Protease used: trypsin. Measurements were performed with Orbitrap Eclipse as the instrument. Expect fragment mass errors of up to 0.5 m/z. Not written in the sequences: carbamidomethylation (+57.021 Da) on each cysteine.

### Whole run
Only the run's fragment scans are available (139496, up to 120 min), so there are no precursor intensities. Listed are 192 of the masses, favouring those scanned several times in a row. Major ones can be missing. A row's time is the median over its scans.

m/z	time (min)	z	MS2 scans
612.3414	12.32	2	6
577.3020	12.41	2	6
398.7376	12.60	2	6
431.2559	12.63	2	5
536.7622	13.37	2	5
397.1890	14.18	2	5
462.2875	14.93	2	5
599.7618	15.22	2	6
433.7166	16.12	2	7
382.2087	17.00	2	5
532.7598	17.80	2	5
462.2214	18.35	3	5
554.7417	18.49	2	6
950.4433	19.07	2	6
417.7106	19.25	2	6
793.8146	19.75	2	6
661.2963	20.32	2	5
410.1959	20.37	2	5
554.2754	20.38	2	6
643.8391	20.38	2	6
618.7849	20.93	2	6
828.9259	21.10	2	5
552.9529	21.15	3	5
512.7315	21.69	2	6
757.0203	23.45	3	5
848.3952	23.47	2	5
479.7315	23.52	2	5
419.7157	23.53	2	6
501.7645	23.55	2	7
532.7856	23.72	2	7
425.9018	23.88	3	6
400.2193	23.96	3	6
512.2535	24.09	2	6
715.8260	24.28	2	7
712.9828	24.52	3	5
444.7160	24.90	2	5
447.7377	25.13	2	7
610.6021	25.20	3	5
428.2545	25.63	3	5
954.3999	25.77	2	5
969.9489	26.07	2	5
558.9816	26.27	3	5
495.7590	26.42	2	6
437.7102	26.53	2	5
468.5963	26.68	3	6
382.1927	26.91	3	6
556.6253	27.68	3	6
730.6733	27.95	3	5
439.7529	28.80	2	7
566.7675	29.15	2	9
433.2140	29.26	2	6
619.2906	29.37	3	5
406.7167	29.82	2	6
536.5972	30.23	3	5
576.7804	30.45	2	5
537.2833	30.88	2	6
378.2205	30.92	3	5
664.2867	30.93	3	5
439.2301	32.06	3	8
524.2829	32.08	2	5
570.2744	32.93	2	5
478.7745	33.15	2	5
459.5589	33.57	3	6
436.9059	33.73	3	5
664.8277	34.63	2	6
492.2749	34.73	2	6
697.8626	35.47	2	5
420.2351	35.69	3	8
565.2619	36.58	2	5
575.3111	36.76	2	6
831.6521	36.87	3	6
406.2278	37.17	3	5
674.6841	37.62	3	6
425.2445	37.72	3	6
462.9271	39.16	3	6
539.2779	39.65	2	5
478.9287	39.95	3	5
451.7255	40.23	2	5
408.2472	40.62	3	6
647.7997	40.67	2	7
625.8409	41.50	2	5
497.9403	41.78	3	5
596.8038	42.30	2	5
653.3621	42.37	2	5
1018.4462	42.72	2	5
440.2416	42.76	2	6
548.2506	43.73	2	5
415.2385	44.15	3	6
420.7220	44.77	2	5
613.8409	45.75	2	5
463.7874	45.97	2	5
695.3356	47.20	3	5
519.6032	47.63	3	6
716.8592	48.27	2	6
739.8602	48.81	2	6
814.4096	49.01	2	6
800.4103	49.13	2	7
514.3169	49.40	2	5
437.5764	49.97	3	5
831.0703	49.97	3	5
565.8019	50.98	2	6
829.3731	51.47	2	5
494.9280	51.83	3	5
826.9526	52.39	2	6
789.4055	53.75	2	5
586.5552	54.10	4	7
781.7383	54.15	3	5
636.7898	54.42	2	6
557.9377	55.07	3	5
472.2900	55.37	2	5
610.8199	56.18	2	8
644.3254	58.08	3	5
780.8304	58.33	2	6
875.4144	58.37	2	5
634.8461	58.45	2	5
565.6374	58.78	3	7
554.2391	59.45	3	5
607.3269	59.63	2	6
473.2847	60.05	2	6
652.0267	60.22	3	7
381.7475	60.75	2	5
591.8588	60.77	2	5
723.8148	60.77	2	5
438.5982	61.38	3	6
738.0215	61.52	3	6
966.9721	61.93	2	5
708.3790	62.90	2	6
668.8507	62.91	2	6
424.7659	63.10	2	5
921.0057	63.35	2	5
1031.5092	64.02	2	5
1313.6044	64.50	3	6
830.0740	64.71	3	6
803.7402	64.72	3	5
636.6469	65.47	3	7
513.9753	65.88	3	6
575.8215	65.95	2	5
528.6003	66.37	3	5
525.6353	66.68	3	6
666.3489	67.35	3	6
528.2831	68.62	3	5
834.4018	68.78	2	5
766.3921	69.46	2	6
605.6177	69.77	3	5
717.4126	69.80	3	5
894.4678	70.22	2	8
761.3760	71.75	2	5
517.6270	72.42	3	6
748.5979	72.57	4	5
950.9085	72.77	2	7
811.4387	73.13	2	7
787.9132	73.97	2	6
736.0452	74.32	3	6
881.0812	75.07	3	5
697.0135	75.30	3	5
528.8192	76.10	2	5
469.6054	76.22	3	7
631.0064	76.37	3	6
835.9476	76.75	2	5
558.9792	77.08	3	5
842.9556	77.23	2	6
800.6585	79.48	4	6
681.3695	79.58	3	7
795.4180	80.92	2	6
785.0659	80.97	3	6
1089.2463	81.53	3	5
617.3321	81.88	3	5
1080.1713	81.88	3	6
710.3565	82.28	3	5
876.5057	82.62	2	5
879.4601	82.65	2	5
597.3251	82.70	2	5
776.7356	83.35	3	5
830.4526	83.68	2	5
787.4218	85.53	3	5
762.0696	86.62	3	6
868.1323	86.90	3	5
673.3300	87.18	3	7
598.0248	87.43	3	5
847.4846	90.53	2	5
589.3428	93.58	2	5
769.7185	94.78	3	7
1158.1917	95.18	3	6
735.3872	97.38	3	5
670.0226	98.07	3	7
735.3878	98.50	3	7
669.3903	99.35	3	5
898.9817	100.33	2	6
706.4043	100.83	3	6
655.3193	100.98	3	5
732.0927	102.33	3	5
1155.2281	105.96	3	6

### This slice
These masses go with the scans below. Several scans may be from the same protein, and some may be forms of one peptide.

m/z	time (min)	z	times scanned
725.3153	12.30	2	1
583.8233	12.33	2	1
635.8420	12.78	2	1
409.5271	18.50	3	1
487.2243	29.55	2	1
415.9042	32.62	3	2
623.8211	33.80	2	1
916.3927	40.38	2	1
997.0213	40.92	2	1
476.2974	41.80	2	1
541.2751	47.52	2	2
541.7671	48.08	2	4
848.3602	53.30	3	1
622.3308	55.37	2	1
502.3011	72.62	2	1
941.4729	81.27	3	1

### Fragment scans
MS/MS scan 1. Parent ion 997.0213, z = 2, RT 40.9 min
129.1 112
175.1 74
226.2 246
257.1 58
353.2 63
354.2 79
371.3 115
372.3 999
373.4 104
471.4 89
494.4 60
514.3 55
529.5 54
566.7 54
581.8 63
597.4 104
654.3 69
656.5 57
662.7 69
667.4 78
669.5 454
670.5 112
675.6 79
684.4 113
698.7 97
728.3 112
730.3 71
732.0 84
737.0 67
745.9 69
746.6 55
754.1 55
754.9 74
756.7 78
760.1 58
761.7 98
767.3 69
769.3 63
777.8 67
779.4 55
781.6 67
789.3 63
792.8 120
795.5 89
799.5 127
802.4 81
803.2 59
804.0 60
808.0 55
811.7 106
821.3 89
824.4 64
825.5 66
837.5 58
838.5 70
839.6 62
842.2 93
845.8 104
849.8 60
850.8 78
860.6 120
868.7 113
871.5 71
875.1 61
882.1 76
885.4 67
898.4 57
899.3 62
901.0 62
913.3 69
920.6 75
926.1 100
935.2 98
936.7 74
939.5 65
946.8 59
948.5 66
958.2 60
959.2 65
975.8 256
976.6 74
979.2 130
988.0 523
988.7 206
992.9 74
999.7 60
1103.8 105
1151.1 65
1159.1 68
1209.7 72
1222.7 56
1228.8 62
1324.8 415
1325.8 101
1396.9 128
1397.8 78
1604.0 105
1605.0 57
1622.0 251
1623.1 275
Sequence: KKNPEPWETVDPTVPQK
Probability correct: 90%
Peak identities: {"372.3": "y3", "471.4": "y4", "669.5": "y6", "1396.9": "y12", "1623.1": "y14", "371.3": "b3", "597.4": "b5", "1209.7": "b10", "1324.8": "b11", "1622.0": "b14", "811.7": "b14++", "1604.0": "b14-H2O", "988.0": "parent-H2O++", "373.4": "y3 13C", "670.5": "y6 13C", "1325.8": "b11 13C", "1397.8": "y12 13C"}

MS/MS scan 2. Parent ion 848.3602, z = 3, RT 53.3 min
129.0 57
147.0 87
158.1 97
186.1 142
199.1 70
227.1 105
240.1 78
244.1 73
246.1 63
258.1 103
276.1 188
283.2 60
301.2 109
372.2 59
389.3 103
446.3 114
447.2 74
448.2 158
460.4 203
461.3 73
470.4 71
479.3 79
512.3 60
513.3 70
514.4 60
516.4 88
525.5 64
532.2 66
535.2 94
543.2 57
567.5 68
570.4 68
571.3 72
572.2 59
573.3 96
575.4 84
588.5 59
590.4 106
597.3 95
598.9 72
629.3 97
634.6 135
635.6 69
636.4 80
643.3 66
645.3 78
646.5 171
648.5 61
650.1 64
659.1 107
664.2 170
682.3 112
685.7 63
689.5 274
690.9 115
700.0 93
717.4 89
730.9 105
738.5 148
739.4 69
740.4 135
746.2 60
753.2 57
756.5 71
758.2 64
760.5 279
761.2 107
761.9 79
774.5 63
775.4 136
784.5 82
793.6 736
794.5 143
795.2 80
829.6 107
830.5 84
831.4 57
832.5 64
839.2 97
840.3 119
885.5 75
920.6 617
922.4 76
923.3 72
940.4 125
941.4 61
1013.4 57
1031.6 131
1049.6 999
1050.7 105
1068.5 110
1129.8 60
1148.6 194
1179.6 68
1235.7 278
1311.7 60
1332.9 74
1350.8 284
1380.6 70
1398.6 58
Sequence: EGENTQVAEPEACDQM(ox)YESLAR
Probability correct: 90%
Peak identities: {"246.1": "y2", "446.3": "y4", "575.4": "y5", "738.5": "y6", "885.5": "y7", "1013.4": "y8", "793.6": "y13++", "659.1": "b6", "758.2": "b7", "1049.6": "b18++", "158.1": "y1-NH3", "784.5": "y13-H2O++", "740.4": "b7-H2O", "940.4": "b9-H2O", "739.4": "y6 13C"}

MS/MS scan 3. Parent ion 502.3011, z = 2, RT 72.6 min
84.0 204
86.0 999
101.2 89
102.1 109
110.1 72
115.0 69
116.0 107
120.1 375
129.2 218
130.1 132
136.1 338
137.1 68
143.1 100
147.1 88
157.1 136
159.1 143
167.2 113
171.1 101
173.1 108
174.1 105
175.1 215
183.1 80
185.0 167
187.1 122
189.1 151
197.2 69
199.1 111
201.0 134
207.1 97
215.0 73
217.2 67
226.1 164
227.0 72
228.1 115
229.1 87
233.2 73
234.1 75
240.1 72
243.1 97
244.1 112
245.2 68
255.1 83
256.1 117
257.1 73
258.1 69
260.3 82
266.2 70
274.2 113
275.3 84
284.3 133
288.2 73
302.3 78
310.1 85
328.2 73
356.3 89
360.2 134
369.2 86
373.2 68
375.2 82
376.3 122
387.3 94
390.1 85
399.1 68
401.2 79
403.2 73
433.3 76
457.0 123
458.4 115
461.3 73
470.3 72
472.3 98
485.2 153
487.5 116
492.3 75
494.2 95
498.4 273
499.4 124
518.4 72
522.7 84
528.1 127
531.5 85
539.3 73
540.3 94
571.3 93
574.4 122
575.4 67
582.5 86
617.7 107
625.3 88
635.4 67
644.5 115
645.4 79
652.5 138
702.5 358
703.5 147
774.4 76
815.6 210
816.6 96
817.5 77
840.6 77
Sequence: STLGFPLIR
Probability correct: 99%
Peak identities: {"175.1": "y1", "288.2": "y2", "401.2": "y3", "498.4": "y4", "702.5": "y6", "815.6": "y7", "189.1": "b2", "302.3": "b3", "171.1": "b2-H2O", "284.3": "b3-H2O", "274.2": "a3", "86.0": "immonium L/I", "120.1": "immonium F", "499.4": "y4 13C", "703.5": "y6 13C", "816.6": "y7 13C"}

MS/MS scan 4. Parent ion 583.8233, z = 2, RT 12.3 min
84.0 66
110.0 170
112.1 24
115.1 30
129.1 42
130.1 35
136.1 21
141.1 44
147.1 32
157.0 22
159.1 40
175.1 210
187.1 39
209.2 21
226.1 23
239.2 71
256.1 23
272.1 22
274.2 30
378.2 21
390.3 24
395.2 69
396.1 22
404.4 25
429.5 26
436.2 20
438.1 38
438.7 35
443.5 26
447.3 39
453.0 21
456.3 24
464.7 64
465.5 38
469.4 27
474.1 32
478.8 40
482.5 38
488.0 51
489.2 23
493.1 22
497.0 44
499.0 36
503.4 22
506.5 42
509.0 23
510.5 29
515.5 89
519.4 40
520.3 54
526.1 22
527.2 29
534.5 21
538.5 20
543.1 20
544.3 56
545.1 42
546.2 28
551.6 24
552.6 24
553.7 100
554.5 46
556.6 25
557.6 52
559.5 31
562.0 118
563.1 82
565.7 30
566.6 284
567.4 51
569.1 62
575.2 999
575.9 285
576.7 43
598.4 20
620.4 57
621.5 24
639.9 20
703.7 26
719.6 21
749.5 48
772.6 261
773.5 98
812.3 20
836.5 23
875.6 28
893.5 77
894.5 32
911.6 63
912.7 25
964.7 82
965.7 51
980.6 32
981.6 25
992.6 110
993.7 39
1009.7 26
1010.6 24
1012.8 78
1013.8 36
Sequence: HTRPQVSSVR
Probability correct: 99%
Peak identities: {"175.1": "y1", "274.2": "y2", "772.6": "y7", "515.5": "y9++", "239.2": "b2", "395.2": "b3", "620.4": "b5", "893.5": "b8", "992.6": "b9", "911.6": "y8-NH3", "964.7": "a9", "575.2": "parent-H2O++", "396.1": "b3 13C", "621.5": "b5 13C", "773.5": "y7 13C", "894.5": "b8 13C", "912.7": "y8-NH3 13C", "993.7": "b9 13C"}

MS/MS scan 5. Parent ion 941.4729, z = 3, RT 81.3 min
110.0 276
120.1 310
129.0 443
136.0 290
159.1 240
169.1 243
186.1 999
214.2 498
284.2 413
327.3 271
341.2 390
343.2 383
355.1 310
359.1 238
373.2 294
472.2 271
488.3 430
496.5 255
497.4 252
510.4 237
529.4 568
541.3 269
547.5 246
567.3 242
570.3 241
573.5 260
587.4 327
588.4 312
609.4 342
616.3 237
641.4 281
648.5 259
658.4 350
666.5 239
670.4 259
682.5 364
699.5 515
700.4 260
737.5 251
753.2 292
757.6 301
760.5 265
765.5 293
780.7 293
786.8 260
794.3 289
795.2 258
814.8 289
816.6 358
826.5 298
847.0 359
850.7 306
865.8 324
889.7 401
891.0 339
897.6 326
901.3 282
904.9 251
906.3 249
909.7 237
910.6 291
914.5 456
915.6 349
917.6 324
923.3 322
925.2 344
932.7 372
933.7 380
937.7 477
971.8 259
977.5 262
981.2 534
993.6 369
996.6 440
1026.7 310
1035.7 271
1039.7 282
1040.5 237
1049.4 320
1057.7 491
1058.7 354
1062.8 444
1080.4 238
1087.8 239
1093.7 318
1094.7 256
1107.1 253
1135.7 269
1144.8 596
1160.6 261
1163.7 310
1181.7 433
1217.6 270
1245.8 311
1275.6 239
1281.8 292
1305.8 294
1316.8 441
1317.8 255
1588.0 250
Sequence: NVEENLYSSSLGGGVATSPM(ox)LIVFHGK
Probability correct: 99%
Peak identities: {"341.2": "y3", "488.3": "y4", "587.4": "y5", "700.4": "y6", "1057.7": "y9", "1144.8": "y10", "1245.8": "y11", "1316.8": "y12", "765.5": "y15++", "794.3": "y16++", "850.7": "y17++", "937.7": "y19++", "981.2": "y20++", "1062.8": "y21++", "214.2": "b2", "343.2": "b3", "472.2": "b4", "570.3": "y5-NH3", "682.5": "y6-H2O", "1039.7": "y9-H2O", "1275.6": "b12-H2O", "996.6": "b20-H2O++", "186.1": "a2 or y2-H2O", "699.5": "b6 or y13-H2O++", "110.0": "immonium H", "120.1": "immonium F", "136.0": "immonium Y", "1040.5": "y9-H2O 13C", "1058.7": "y9 13C", "1317.8": "y12 13C"}

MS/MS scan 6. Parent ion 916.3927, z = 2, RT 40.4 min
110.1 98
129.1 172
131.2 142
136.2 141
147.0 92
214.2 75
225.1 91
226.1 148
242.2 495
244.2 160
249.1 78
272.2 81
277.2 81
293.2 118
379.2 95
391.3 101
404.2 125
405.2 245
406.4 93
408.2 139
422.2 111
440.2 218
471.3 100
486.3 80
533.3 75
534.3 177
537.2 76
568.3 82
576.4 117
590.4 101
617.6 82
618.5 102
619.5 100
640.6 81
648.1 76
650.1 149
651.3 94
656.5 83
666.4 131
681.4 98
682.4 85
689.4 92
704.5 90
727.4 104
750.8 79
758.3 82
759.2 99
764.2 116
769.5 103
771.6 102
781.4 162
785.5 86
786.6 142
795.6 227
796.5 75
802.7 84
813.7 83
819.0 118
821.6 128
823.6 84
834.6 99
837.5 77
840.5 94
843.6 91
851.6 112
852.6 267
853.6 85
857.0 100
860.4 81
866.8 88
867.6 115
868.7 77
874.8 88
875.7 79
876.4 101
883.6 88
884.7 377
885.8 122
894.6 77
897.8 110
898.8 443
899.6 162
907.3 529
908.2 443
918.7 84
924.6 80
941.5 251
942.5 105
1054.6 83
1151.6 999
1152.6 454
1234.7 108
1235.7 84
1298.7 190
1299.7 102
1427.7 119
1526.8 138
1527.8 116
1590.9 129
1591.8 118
Sequence: IQYEM(ox)PLCDEESSSK
Probability correct: 99%
Peak identities: {"147.0": "y1", "408.2": "y4", "537.2": "y5", "666.4": "y6", "781.4": "y7", "941.5": "y8", "471.3": "y8++", "1054.6": "y9", "1151.6": "y10", "576.4": "y10++", "1298.7": "y11", "650.1": "y11++", "1427.7": "y12", "1590.9": "y13", "242.2": "b2", "405.2": "b3", "534.3": "b4", "681.4": "b5", "129.1": "y1-H2O", "225.1": "b2-NH3", "214.2": "a2", "391.3": "y4-NH3 or y7++", "907.3": "parent-H2O++", "136.2": "immonium Y", "406.4": "b3 13C", "942.5": "y8 13C", "1152.6": "y10 13C", "1299.7": "y11 13C", "1591.8": "y13 13C"}

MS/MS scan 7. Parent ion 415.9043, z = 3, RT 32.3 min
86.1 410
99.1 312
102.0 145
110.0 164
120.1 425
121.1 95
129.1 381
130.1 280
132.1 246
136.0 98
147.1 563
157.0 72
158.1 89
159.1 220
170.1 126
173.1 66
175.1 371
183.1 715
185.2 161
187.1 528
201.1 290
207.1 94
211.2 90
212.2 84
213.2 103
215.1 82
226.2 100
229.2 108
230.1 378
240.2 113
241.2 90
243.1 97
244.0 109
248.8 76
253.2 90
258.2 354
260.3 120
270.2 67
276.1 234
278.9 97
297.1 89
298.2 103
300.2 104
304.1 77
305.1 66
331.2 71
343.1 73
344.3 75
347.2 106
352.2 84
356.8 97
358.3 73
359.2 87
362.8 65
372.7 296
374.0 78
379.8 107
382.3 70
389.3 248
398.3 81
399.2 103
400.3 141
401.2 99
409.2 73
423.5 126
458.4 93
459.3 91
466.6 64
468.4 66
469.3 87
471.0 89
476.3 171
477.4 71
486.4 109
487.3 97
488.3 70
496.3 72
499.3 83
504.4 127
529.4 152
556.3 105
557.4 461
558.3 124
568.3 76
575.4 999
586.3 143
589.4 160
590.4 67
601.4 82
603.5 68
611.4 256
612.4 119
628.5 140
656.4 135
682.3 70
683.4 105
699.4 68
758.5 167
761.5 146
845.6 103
Sequence: RELSAVLETAR selected as M+1
Probability correct: 85%
Also possible: something unlisted, 15%
Peak identities: {"175.1": "y1", "347.2": "y3", "476.3": "y4", "589.4": "y5", "399.2": "b3", "486.4": "b4", "557.4": "b5", "656.4": "b6", "382.3": "b3-NH3", "468.4": "b4-H2O", "469.3": "b4-NH3", "129.1": "a1", "258.2": "a2", "86.1": "immonium L/I", "477.4": "y4 13C", "558.3": "b5 13C", "590.4": "y5 13C"}

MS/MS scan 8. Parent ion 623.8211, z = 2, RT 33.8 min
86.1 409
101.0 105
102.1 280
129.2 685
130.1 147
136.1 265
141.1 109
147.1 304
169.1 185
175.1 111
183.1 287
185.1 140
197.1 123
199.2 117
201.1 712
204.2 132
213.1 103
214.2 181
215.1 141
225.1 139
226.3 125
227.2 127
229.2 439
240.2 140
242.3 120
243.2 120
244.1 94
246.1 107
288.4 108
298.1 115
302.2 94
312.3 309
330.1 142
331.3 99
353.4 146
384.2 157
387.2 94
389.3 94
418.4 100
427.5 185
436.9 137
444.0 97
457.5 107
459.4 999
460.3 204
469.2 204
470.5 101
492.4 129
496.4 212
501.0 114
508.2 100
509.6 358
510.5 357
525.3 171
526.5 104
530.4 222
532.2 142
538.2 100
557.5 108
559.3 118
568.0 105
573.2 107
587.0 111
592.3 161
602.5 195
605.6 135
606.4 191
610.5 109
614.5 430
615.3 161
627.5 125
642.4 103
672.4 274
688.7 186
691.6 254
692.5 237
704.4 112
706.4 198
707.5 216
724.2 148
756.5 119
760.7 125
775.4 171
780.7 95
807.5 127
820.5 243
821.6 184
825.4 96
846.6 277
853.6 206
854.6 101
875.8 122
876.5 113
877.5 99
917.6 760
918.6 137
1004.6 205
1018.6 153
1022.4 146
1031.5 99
Sequence: EVTPEGLQM(ox)VK
Probability correct: 90%
Peak identities: {"147.1": "y1", "246.1": "y2", "691.6": "y6", "820.5": "y7", "917.6": "y8", "459.4": "y8++", "1018.6": "y9", "509.6": "y9++", "229.2": "b2", "330.1": "b3", "129.2": "y1-H2O", "312.3": "b3-H2O", "538.2": "b5-H2O", "102.1": "a1", "201.1": "a2", "302.2": "a3", "614.5": "parent-H2O++", "86.1": "immonium L/I", "918.6": "y8 13C"}

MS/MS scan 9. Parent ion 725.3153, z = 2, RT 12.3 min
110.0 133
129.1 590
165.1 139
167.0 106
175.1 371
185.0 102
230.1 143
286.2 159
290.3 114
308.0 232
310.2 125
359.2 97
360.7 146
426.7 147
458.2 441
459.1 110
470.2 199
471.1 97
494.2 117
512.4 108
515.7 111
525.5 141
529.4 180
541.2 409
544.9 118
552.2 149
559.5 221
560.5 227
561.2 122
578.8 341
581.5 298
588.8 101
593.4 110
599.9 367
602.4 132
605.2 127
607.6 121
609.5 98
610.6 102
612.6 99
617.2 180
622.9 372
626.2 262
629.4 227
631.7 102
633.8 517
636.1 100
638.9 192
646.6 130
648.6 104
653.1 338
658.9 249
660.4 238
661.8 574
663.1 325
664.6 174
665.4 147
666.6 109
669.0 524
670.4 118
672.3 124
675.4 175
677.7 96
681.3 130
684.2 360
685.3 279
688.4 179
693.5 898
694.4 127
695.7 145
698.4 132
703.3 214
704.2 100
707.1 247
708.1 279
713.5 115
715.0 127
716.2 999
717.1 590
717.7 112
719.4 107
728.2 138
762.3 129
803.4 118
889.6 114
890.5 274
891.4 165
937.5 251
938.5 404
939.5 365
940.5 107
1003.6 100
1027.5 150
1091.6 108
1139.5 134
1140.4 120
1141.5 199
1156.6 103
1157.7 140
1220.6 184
Sequence: TKEAEESYM(ox)M(ox)AK
Probability correct: 55%
Also possible: something unlisted, 45%
Peak identities: {"512.4": "y4", "675.4": "y5", "762.3": "y6", "1091.6": "y9", "1220.6": "y10", "230.1": "b2", "359.2": "b3", "559.5": "b5", "688.4": "b6", "938.5": "b8", "129.1": "y1-H2O", "494.2": "y4-H2O", "541.2": "b5-H2O", "670.4": "b6-H2O", "716.2": "parent-H2O++"}

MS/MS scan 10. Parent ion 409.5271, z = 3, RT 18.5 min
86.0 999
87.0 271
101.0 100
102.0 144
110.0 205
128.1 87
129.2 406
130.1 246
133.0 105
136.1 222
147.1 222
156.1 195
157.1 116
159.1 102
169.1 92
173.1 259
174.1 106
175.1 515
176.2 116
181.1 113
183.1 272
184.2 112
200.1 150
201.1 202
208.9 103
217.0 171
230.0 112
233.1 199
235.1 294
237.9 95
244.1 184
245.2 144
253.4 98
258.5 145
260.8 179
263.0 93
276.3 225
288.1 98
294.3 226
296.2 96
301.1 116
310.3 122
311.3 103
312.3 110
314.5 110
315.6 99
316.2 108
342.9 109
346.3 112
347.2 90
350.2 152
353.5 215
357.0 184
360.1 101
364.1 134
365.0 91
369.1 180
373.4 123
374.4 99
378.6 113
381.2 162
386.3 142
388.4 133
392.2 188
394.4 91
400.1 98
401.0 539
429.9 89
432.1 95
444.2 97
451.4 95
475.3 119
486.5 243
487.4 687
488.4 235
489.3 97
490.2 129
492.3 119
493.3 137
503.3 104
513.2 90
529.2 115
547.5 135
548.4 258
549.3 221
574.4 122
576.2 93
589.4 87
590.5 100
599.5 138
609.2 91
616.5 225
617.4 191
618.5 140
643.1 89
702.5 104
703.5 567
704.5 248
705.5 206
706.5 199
Sequence: EAGEEVPDAGPR
Probability correct: 60%
Also possible: something unlisted, 40%
Peak identities: {"175.1": "y1", "400.1": "y4", "201.1": "b2"}

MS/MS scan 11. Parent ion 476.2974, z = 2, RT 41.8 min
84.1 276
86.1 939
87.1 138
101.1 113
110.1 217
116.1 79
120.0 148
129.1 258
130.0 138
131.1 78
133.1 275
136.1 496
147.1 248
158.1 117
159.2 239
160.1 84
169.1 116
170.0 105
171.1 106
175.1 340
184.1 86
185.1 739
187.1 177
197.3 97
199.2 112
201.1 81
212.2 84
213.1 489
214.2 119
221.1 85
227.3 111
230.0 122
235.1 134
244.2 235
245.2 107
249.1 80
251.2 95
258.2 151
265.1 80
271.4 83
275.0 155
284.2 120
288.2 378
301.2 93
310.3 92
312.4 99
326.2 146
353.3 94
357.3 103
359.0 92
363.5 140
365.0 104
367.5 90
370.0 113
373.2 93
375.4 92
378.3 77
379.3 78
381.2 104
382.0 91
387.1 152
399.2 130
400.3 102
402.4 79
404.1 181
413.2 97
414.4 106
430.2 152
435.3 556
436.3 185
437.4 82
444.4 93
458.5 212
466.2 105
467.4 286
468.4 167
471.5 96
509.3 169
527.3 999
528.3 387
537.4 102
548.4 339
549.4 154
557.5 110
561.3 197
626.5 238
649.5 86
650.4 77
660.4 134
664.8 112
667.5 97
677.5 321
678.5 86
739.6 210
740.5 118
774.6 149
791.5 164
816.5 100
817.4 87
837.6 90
Sequence: VLLVPGPEK
Probability correct: 95%
Peak identities: {"147.1": "y1", "373.2": "y3", "430.2": "y4", "527.3": "y5", "626.5": "y6", "739.6": "y7", "213.1": "b2", "326.2": "b3", "185.1": "a2", "467.4": "parent-H2O++", "86.1": "immonium L/I", "528.3": "y5 13C", "740.5": "y7 13C"}

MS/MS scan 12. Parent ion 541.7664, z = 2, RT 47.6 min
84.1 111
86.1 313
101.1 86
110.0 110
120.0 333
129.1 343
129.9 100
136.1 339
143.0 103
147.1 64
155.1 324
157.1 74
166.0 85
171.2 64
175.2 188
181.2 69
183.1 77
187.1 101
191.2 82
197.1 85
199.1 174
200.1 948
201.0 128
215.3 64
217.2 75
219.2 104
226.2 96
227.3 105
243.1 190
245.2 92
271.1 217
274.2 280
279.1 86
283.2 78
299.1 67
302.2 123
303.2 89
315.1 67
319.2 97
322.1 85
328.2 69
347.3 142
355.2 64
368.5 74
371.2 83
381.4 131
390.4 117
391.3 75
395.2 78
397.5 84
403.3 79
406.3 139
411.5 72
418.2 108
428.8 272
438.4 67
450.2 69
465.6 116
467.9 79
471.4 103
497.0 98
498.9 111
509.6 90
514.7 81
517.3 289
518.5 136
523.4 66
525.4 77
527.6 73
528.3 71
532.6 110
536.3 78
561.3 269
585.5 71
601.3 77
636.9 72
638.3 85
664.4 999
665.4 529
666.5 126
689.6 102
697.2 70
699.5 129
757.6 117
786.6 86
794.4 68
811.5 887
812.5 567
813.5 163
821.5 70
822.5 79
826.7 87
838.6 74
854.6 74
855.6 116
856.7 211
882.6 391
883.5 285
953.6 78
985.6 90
Sequence: AGAAFFN(deam)EVR
Probability correct: 90%
Peak identities: {"175.2": "y1", "274.2": "y2", "403.3": "y3", "665.4": "y5", "812.5": "y6", "129.1": "b2", "200.1": "b3", "271.1": "b4", "418.2": "b5", "157.1": "y1-H2O", "794.4": "y6-H2O", "101.1": "a2", "243.1": "a4", "120.0": "immonium F", "666.5": "y5 13C", "813.5": "y6 13C"}

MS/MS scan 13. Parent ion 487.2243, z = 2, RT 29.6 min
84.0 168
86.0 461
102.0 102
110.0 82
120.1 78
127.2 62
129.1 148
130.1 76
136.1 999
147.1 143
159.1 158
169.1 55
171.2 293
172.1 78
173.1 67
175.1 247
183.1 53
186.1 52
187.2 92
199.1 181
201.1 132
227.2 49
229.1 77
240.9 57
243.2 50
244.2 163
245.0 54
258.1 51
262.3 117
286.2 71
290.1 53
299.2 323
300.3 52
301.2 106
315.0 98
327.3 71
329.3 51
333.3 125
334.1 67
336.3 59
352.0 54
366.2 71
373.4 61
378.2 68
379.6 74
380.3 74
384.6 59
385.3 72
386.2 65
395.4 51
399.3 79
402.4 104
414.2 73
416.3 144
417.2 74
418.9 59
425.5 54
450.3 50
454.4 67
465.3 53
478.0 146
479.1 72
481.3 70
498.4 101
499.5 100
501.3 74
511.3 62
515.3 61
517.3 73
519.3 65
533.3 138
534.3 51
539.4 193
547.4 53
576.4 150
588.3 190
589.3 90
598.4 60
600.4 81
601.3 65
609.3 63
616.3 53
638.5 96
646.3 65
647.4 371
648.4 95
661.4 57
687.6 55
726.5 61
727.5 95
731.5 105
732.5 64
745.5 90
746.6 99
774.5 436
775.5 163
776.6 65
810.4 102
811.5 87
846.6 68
Sequence: YYAGWADK
Probability correct: 99%
Peak identities: {"147.1": "y1", "262.3": "y2", "333.3": "y3", "519.3": "y4", "576.4": "y5", "647.4": "y6", "810.4": "y7", "327.3": "b2", "380.3": "b3-H2O", "299.2": "a2", "159.1": "immonium W", "648.4": "y6 13C"}

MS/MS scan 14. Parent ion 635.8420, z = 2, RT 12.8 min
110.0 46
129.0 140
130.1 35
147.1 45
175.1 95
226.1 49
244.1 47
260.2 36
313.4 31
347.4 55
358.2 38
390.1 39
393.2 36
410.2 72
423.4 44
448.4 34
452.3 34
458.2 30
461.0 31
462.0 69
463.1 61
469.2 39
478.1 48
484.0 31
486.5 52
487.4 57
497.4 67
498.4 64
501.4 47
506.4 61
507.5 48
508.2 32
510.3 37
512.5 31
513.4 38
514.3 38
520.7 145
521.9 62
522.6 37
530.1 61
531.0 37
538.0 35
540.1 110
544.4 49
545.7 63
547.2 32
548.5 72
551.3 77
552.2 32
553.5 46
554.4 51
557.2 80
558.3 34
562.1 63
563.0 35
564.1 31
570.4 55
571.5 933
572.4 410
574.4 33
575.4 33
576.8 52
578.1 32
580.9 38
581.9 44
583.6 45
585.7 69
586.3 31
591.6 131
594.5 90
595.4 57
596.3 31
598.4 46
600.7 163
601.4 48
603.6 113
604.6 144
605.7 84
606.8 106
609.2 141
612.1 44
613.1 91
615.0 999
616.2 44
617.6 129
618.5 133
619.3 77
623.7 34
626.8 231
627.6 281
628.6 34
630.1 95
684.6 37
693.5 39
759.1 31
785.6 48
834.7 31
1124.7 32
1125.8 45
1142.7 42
Sequence: KDNQTLSHSLK
Probability correct: 99%
Peak identities: {"147.1": "y1", "260.2": "y2", "571.5": "y5", "785.6": "y7", "1142.7": "y10", "244.1": "b2", "358.2": "b3", "129.0": "y1-H2O", "226.1": "b2-H2O", "469.2": "b4-NH3", "458.2": "a4", "626.8": "parent-H2O++", "110.0": "immonium H", "572.4": "y5 13C"}

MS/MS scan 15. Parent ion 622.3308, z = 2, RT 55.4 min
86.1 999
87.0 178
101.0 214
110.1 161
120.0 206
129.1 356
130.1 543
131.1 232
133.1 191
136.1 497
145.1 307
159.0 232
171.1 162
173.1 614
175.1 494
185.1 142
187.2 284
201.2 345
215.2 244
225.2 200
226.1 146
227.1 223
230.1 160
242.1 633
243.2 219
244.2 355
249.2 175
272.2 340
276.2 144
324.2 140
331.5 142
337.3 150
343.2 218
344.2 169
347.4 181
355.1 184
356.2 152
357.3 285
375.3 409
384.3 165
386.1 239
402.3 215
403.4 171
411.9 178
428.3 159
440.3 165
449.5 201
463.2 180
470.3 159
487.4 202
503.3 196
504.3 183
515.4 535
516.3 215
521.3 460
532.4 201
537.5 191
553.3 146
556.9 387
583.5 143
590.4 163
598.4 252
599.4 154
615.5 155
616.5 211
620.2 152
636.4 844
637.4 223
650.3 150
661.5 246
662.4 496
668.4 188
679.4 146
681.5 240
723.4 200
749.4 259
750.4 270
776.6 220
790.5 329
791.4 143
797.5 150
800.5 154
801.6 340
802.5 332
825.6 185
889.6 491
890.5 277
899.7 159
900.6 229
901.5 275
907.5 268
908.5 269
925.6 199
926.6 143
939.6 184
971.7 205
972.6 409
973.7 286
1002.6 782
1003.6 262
Sequence: IQLVEEELDR
Probability correct: 90%
Peak identities: {"175.1": "y1", "532.4": "y4", "661.5": "y5", "331.5": "y5++", "790.5": "y6", "889.6": "y7", "1002.6": "y8", "242.1": "b2", "583.5": "b5", "225.2": "b2-NH3", "337.3": "b3-H2O", "791.4": "y6 13C", "890.5": "y7 13C", "1003.6": "y8 13C"}

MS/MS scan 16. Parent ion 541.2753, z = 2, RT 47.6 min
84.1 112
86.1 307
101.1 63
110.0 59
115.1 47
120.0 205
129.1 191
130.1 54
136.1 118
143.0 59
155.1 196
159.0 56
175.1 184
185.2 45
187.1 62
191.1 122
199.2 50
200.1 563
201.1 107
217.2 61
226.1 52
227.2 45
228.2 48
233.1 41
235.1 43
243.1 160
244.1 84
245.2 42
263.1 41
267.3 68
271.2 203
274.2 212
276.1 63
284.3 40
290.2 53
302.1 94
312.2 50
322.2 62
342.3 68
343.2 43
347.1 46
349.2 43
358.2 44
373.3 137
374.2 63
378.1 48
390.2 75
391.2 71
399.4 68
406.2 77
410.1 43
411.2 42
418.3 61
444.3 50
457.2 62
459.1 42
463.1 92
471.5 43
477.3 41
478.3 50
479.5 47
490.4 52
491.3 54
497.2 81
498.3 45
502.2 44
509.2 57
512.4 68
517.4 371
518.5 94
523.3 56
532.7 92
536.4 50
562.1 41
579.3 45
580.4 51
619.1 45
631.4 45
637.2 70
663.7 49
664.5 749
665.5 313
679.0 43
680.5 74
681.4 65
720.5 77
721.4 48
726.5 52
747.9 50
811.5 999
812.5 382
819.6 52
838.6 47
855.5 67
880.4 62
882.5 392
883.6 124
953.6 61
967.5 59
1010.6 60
Relative to scan 12, the neutral mass is about 0.98 Da lighter. Shared peaks include scan 12's b2, b3, b4, b5, y1 and y2.
Sequence: AGAAFFNEVR
Probability correct: 99%
Peak identities: {"175.1": "y1", "274.2": "y2", "517.4": "y4", "664.5": "y5", "811.5": "y6", "882.5": "y7", "953.6": "y8", "1010.6": "y9", "129.1": "b2", "200.1": "b3", "271.2": "b4", "418.3": "b5", "101.1": "a2", "120.0": "immonium F", "518.5": "y4 13C", "665.5": "y5 13C", "812.5": "y6 13C", "883.6": "y7 13C"}

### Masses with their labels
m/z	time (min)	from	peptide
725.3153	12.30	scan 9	TKEAEESYM(ox)M(ox)AK (uncertain)
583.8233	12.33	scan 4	HTRPQVSSVR
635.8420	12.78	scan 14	KDNQTLSHSLK
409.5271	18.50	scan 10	EAGEEVPDAGPR (uncertain)
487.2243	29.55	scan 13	YYAGWADK
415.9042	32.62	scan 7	RELSAVLETAR selected as M+1
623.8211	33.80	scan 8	EVTPEGLQM(ox)VK
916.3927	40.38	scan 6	IQYEM(ox)PLCDEESSSK
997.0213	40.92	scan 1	KKNPEPWETVDPTVPQK
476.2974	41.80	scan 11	VLLVPGPEK
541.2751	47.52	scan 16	AGAAFFNEVR
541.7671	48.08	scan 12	AGAAFFN(deam)EVR
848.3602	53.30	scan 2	EGENTQVAEPEACDQM(ox)YESLAR
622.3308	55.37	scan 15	IQLVEEELDR
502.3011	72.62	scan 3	STLGFPLIR
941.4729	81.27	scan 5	NVEENLYSSSLGGGVATSPM(ox)LIVFHGK